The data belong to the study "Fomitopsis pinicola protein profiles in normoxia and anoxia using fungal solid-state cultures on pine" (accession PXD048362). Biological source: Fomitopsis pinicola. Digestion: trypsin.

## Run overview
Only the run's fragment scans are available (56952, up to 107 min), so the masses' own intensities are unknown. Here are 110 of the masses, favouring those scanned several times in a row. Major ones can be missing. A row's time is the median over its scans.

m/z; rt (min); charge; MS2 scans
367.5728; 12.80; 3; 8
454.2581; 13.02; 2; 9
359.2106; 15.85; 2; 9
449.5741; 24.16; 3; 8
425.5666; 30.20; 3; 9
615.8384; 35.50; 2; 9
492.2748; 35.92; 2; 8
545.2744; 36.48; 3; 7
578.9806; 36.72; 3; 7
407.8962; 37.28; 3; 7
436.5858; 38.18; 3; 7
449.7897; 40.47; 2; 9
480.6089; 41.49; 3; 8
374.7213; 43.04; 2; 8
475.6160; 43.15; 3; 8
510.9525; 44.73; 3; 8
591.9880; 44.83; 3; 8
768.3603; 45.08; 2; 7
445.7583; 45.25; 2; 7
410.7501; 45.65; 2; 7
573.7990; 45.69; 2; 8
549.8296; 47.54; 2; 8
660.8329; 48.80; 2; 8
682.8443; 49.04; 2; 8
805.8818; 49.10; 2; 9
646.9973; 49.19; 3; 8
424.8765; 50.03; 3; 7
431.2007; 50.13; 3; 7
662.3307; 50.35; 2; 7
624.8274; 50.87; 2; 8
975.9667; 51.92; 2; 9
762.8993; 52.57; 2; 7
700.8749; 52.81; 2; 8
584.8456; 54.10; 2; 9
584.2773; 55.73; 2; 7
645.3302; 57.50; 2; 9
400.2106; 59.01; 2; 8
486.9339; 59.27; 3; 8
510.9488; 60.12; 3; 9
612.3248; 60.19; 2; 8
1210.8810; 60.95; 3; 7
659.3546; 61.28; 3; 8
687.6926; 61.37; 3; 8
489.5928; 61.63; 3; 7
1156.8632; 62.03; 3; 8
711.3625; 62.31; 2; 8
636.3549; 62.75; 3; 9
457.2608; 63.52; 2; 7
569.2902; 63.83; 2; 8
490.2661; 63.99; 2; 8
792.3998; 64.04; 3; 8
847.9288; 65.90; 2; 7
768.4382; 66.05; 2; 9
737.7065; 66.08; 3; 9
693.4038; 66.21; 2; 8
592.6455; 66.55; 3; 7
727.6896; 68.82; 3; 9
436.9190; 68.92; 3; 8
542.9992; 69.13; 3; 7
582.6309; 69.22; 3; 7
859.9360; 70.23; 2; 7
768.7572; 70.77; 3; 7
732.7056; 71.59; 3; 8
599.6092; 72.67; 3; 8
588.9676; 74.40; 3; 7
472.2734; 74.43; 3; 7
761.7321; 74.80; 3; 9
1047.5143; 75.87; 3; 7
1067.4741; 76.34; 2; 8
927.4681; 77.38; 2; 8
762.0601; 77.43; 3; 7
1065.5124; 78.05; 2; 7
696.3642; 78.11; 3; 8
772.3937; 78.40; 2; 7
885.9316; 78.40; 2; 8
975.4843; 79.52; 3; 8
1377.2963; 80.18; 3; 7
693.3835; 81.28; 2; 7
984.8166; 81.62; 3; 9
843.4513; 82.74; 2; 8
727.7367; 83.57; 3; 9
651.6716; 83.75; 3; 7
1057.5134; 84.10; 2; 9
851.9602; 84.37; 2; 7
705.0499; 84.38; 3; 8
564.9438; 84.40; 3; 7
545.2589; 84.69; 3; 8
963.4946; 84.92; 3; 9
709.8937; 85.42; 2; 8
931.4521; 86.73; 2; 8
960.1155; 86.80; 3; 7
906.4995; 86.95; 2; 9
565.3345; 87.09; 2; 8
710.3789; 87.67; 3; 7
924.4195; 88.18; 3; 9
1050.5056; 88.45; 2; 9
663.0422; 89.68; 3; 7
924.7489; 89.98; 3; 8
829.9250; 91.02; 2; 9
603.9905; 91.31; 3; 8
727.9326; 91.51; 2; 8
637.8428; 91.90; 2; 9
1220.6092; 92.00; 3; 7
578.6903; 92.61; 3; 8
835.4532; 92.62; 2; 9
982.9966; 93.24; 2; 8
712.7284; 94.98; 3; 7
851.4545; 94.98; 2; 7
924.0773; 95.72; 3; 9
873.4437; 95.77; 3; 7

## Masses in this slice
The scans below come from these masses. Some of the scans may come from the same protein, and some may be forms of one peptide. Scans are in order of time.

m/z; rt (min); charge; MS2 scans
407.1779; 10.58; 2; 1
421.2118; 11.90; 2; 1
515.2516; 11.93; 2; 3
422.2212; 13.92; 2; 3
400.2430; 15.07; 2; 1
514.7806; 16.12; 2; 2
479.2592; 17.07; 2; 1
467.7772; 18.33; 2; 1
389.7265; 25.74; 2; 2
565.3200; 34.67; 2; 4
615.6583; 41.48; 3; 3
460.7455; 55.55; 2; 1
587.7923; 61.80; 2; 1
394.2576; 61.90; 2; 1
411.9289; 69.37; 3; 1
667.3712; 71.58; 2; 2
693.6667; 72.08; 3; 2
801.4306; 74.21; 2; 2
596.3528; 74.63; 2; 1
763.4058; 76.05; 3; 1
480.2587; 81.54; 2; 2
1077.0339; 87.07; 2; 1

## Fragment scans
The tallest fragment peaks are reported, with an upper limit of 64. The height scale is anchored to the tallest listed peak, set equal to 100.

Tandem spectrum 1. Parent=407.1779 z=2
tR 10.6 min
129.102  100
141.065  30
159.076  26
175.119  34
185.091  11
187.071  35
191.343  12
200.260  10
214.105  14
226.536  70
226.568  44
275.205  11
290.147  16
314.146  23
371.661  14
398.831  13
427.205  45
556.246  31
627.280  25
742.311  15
Shortlist:
#1 ADAEHDR: 99%
Ions assigned:
ion	m/z
a2	159.076
y1	175.119
b2	187.071
y2	290.147
y5 2+	314.146
y6 2+	371.661
y3	427.205
y4	556.246
y5	627.280
y6	742.311

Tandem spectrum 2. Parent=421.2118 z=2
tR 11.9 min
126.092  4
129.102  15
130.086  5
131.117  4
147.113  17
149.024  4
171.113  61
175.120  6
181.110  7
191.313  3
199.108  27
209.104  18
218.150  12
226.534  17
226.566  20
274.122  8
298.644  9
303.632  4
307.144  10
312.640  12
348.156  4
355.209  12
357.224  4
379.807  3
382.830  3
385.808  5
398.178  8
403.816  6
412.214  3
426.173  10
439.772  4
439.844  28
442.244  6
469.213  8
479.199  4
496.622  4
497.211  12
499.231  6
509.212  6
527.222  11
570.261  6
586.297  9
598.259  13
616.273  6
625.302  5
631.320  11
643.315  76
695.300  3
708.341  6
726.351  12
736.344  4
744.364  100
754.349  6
Shortlist:
#1 PTGGSSHAK: 99%
Ions assigned:
ion	m/z
y1-H2O	129.102
y1-NH3	130.086
y1	147.113
a2	171.113
int(HA-CO)	181.110
b2	199.108
int(HA)	209.104
y2	218.150
b7-H2O 2+	303.632
b7 2+	312.640
b8 2+	348.156
y3	355.209
y4	442.244
y6	586.297
y7-H2O	625.302
y7	643.315
y8-H2O	726.351
y8	744.364

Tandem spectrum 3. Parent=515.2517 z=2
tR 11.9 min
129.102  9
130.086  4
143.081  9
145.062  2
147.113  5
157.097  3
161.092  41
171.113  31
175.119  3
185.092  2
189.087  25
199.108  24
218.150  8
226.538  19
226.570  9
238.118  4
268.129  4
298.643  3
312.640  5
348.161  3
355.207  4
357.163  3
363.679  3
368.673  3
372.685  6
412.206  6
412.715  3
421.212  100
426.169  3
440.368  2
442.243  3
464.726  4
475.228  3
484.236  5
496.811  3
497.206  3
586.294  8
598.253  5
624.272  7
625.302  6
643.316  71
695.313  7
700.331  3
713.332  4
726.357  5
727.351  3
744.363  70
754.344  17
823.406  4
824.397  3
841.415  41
Compared with scan 2, the neutral mass is about 188.08 Da heavier. The peaks in common include scan 2's y1, y2, y3, y4, y6, y7 and y8.
Shortlist:
#1 TSPTGGSSHAK: 99%
Ions assigned:
ion	m/z
y1-H2O	129.102
y1-NH3	130.086
int(GS)	145.062
y1	147.113
int(SP-CO)	157.097
a2	161.092
int(PT-CO)	171.113
int(SP)	185.092
b2	189.087
int(PT)	199.108
y2	218.150
b3-H2O	268.129
y3	355.207
y8-H2O 2+	363.679
y8 2+	372.685
y9-H2O 2+	412.206
y9 2+	421.212
y4	442.243
y10 2+	464.726
y6	586.294
y7-H2O	625.302
y7	643.316
y8-H2O	726.357
y8	744.363
y9-H2O	823.406
y9-NH3	824.397
y9	841.415

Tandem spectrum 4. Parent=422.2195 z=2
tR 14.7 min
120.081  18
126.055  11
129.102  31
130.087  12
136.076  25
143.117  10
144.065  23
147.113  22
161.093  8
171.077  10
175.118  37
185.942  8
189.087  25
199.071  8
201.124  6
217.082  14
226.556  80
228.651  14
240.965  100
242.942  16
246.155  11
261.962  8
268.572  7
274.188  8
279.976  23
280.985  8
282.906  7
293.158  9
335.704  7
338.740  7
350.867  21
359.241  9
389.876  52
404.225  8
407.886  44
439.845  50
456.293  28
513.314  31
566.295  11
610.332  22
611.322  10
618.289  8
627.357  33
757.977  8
Shortlist:
#1 DTNGPIAR: 99%
Ions assigned:
ion	m/z
y1	175.118
a2	189.087
b2-H2O	199.071
b2	217.082
y4 2+	228.651
y2	246.155
y3	359.241
y4	456.293
y5	513.314
y6-NH3	610.332
y6	627.357

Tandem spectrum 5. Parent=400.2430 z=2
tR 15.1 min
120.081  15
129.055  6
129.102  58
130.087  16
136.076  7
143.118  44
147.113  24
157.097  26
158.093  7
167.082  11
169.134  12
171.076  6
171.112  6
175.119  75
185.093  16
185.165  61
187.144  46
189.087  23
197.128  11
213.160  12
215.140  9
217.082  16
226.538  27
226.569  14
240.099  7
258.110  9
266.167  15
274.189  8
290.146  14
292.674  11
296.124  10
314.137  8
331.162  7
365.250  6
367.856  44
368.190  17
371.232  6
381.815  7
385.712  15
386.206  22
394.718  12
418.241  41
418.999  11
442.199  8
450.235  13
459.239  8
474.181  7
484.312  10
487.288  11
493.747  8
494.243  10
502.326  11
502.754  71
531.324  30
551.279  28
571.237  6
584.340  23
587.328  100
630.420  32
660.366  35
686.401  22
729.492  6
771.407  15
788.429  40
Shortlist:
#1 LVGQVQR: 75%
#2 IVNNALR: 5%
More than one peptide fits the precursor and some of the fragments.
Ions assigned, assuming the first:
ion	m/z
y1-NH3	158.093
y1	175.119
a2	185.165
b2	213.160
y5	587.328
y6	686.401
Another precursor seems to contribute: VPSEQEIKDR [z=3] - b2 197.128, y2 290.146, y3 418.241, y4 531.324, y5 660.366, y6 788.429

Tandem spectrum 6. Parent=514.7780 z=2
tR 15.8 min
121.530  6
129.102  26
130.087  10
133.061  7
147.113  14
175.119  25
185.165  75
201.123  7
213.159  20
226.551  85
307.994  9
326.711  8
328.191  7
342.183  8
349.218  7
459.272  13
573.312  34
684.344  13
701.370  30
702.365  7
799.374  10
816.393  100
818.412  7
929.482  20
Shortlist:
#1 VLDQNGQVR: 99%
Ions assigned:
ion	m/z
y1	175.119
a2	185.165
b2	213.159
b3	328.191
y4	459.272
y5	573.312
y6-NH3	684.344
y6	701.370
y7-NH3	799.374
y7	816.393
y8	929.482

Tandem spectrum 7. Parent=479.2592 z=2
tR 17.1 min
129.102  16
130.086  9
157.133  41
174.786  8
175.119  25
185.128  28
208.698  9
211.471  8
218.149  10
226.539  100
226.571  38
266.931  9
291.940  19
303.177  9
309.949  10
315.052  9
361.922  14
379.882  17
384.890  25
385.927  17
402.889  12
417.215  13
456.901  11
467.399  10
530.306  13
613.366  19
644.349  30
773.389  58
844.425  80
Shortlist:
#1 IAENLNQR: 99%
Ions assigned:
ion	m/z
a2	157.133
y1	175.119
b2	185.128
y2	303.177
y4	530.306
y5	644.349
y6	773.389
y7	844.425

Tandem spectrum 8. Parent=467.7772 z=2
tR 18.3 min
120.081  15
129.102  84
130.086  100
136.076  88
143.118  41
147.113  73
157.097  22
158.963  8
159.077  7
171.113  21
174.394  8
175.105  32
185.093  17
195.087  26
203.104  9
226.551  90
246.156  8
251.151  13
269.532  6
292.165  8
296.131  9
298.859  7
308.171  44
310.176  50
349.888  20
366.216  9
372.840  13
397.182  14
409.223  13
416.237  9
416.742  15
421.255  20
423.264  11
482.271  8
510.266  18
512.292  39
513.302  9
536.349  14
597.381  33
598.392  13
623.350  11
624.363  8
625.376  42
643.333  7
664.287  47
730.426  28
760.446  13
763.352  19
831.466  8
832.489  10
Shortlist:
#1 RALGNIYK: 40%
Ions assigned:
ion	m/z
y1-H2O	129.102
y1-NH3	130.086
immonium Y	136.076
y1	147.113
y2-H2O	292.165
y2	310.176
y3	423.264
b5	512.292
a6	597.381
b6	625.376

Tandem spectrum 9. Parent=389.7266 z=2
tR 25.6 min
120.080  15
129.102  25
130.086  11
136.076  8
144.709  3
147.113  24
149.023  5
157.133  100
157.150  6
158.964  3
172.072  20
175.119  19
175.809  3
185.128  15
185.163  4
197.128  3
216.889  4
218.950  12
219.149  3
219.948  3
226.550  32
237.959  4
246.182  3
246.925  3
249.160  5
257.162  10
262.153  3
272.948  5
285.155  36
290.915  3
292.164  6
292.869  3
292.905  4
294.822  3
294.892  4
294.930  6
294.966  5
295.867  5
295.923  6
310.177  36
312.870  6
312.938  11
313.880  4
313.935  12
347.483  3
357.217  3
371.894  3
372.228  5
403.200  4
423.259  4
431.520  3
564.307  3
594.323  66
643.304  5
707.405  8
Shortlist:
#1 ALGNIYK: 95%
Ions assigned:
ion	m/z
y1-H2O	129.102
y1-NH3	130.086
immonium Y	136.076
y1	147.113
a2	157.133
int(GN)	172.072
b2	185.128
int(LGN)	285.155
y2-H2O	292.164
y2	310.177
y3	423.259
y5	594.323
y6	707.405

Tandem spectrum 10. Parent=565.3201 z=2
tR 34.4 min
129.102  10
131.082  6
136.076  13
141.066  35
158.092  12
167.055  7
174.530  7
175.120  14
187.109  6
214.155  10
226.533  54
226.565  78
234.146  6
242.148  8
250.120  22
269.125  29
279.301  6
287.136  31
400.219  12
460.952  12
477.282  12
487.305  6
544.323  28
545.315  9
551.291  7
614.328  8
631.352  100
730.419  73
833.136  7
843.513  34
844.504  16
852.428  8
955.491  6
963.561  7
Shortlist:
#1 NTAIEKALNR: 55%
Ions assigned:
ion	m/z
y1-NH3	158.092
y1	175.120
b3-H2O	269.125
b3	287.136
b4	400.219
y6	730.419
y7	843.513

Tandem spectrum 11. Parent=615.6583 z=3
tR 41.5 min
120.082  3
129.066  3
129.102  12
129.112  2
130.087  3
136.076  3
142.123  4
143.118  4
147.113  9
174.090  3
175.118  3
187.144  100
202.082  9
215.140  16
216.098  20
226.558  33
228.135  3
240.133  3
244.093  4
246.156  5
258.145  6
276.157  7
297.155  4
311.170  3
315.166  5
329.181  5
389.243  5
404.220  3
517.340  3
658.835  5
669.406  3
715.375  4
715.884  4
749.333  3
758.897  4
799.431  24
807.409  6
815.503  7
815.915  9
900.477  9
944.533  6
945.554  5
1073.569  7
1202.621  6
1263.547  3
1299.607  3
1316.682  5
Shortlist: unassigned

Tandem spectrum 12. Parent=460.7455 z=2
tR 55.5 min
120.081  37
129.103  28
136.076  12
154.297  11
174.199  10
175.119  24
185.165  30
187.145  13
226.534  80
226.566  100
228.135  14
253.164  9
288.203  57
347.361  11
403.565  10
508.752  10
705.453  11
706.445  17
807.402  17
Shortlist: no confident match

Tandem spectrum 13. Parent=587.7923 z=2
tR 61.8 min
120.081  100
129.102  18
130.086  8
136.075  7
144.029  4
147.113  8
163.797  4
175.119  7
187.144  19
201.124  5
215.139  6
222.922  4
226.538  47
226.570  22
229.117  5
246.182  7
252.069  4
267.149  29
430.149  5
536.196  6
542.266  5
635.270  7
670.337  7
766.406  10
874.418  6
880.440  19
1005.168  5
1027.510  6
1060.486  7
Shortlist:
#1 FFNYEEVVK: 99%
Ions assigned:
ion	m/z
immonium F	120.081
y1-H2O	129.102
y1-NH3	130.086
immonium Y	136.075
y1	147.113
int(EV-CO)	201.124
int(EV)	229.117
y2	246.182
a2	267.149
int(NYEE)	536.196
y6	766.406
y7	880.440
y8	1027.510

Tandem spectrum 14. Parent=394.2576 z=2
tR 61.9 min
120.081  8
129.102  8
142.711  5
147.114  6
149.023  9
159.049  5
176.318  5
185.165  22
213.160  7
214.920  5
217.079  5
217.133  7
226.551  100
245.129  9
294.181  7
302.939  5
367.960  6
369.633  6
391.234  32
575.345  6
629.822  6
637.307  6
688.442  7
Shortlist:
#1 VLALPFK: 99%
Ions assigned:
ion	m/z
immonium F	120.081
y1-H2O	129.102
y1	147.114
a2	185.165
b2	213.160
y2	294.181
y3	391.234
y6	688.442

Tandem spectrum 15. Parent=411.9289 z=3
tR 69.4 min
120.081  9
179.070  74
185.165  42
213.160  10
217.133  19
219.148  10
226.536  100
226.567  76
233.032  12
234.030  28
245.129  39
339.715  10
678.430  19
Shortlist:
#1 LVPFVPALHLK: 60%
Ions assigned:
ion	m/z
immonium F	120.081
a2	185.165
b2	213.160
y6 2+	339.715
y6	678.430

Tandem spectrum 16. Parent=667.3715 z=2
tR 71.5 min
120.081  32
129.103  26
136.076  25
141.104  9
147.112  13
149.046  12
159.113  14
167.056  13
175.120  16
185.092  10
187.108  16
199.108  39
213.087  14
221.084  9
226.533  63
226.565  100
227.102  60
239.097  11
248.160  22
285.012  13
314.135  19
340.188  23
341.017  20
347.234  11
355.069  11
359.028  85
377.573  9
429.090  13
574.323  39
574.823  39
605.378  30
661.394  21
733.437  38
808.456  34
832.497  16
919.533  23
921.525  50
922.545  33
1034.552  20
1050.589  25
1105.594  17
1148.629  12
Shortlist:
#1 VSPELFSNLVTK: 99%
Ions assigned:
ion	m/z
immonium F	120.081
y1-H2O	129.103
y1	147.112
a2	159.113
b2	187.108
y2	248.160
int(SPE)	314.135
int(PEL)	340.188
y3	347.234
y10 2+	574.323
y10 2+ M+1	574.823
y6	661.394
y7	808.456
y8	921.525
y9	1050.589

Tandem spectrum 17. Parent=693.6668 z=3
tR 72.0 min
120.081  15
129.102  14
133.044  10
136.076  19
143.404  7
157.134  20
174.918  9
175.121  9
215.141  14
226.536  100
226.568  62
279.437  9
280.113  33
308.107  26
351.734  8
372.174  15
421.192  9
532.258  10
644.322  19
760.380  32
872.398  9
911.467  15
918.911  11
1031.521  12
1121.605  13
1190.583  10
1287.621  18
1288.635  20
Shortlist:
#1 C[Carbamidomethyl]FIEELPTDTIVEGHYR: 90%
Ions assigned:
ion	m/z
immonium F	120.081
a1	133.044
immonium Y	136.076
y1	175.121
int(TI)	215.141
a2	280.113
b2	308.107
y6-NH3 2+	372.174
b3	421.192
y4	532.258
y11 2+	644.322
y6	760.380
y10	1190.583
y11	1287.621
y11 M+1	1288.635

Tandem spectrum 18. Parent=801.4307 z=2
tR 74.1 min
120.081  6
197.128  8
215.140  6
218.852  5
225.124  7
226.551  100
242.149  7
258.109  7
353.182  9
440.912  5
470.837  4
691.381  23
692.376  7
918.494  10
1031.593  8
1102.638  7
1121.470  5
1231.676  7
Shortlist:
#1 ELQEALNLPAAASFK: 90%
Ions assigned:
ion	m/z
immonium F	120.081
a2	215.140
b2-H2O	225.124
b3-H2O	353.182
y7	691.381
y10	1031.593
y11	1102.638
y12	1231.676

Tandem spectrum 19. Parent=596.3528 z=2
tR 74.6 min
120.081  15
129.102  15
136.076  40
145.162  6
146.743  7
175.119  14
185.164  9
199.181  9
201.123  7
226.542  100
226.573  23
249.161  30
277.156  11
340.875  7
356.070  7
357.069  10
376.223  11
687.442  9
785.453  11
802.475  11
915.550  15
Shortlist:
#1 LYLDIVVGATK: 90%
Ions assigned:
ion	m/z
y1-H2O	129.102
immonium Y	136.076
a2	249.161
b2	277.156
y4	376.223
y7	687.442
y8-NH3	785.453
y8	802.475
y9	915.550

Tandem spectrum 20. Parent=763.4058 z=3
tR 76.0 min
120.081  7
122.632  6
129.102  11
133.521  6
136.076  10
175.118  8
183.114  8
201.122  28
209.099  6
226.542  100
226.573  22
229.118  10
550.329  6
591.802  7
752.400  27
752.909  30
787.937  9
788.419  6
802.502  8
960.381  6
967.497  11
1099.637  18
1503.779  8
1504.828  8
Shortlist:
#1 EVSDGIIAPGYSPEALDVLSKK: 60%
Ions assigned:
ion	m/z
y1-H2O	129.102
immonium Y	136.076
a2	201.122
b2	229.118
y10 2+	550.329
y14 2+	752.400
y15 2+	787.937
y7	802.502
y10	1099.637
y14	1503.779

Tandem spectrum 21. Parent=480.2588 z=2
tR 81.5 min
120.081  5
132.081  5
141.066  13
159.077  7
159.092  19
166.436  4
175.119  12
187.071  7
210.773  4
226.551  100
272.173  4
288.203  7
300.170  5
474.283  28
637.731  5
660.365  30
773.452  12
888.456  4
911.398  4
Shortlist:
#1 ADLWWLR: 99%
Ions assigned:
ion	m/z
a2	159.077
immonium W	159.092
y1	175.119
b2	187.071
int(LW-CO)	272.173
y2	288.203
int(LW)	300.170
y3	474.283
y4	660.365
y5	773.452
y6	888.456

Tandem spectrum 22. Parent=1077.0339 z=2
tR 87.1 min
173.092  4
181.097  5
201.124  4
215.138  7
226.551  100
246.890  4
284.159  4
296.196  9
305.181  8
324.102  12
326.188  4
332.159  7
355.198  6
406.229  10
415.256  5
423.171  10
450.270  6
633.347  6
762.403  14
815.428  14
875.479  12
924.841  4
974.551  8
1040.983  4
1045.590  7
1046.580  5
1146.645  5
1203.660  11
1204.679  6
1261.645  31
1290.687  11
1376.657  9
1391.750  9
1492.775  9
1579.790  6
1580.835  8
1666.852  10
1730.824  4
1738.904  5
Shortlist:
#1 YC[Carbamidomethyl]VLQIDPSYVPEAIETR: 90%
Ions assigned:
ion	m/z
b2	324.102
b3	423.171
y7	815.428
y11	1261.645
Another precursor seems to contribute: LTVTASSTTSGTAVIENLTTGK [z=2] - b2 215.138, y3 305.181, y4 406.229, b4 415.256, y7 762.403, y8 875.479, y9 974.551, y10 1045.590, y11 1146.645, y12 1203.660, y13 1290.687, y14 1391.750, y17 1666.852

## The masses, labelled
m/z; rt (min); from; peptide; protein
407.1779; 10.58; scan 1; ADAEHDR; GOLD domain-containing protein (S8FH54)
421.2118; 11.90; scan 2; PTGGSSHAK; 40S ribosomal protein S23 (A0A165SCQ0)
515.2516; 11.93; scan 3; TSPTGGSSHAK; 40S ribosomal protein S23 (A0A165SCQ0)
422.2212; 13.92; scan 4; DTNGPIAR; Transcription elongation factor SPT5 (S8EE70)
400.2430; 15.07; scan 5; LVGQVQR (uncertain); MGS-like domain-containing protein (S8ECN6), if the peptide is right
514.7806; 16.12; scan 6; VLDQNGQVR; Transcription elongation factor SPT5 (S8EE70)
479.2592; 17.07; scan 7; IAENLNQR; Transcription elongation factor SPT5 (S8EE70)
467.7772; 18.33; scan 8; RALGNIYK (only a guess); 40S ribosomal protein S23 (A0A165SCQ0), if the peptide is right
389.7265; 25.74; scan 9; ALGNIYK; 40S ribosomal protein S23 (A0A165SCQ0)
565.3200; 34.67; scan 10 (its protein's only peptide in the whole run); NTAIEKALNR (uncertain); Uncharacterized protein (A0A165M2V0), if the peptide is right (rests on one peptide)
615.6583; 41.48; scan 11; unassigned; -
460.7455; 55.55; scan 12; unassigned; -
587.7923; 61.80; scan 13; FFNYEEVVK; Transcription elongation factor SPT5 (S8EE70)
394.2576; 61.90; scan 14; VLALPFK; MGS-like domain-containing protein (S8ECN6)
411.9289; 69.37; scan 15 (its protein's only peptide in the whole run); LVPFVPALHLK (uncertain); N-acetyltransferase domain-containing protein (S8FSQ3), if the peptide is right (rests on one peptide)
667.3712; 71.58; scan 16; VSPELFSNLVTK; MGS-like domain-containing protein (S8ECN6)
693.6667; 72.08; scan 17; C[Carbamidomethyl]FIEELPTDTIVEGHYR; GOLD domain-containing protein (S8FH54)
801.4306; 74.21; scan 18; ELQEALNLPAAASFK; MGS-like domain-containing protein (S8ECN6)
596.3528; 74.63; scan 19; LYLDIVVGATK; GOLD domain-containing protein (S8FH54)
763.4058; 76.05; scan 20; EVSDGIIAPGYSPEALDVLSKK (uncertain); MGS-like domain-containing protein (S8ECN6), if the peptide is right
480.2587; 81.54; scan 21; ADLWWLR; MGS-like domain-containing protein (S8ECN6)
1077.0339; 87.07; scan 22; YC[Carbamidomethyl]VLQIDPSYVPEAIETR; MGS-like domain-containing protein (S8ECN6)

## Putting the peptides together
- Scans 1, 17 and 19: 3 peptides of GOLD domain-containing protein (FOMPIDRAFT_1030349, S8FH54, Fomitopsis schrenkii). These scans cover residues 30-46 and 121-138 of its 215 residues.
- Scans 2, 3 and 9: 3 peptides of 40S ribosomal protein S23 (DAEQUDRAFT_723897, A0A165SCQ0, Daedalea quercina). These scans cover residues 33-50 of its 145 residues. Scan 8 may belong here too.
- Scans 4, 6, 7 and 13: 4 peptides of Transcription elongation factor SPT5 (FOMPIDRAFT_1035595, S8EE70, Fomitopsis schrenkii). These scans cover residues 137-144, 338-346, 567-575 and 715-722 of its 1091 residues.
- Scans 14, 16, 18, 21 and 22: 5 peptides of MGS-like domain-containing protein (FOMPIDRAFT_1060110, S8ECN6, Fomitopsis schrenkii). These scans cover residues 260-274, 370-387, 403-414, 470-476 and 481-487 of its 602 residues. Scans 5 and 20 may belong here too.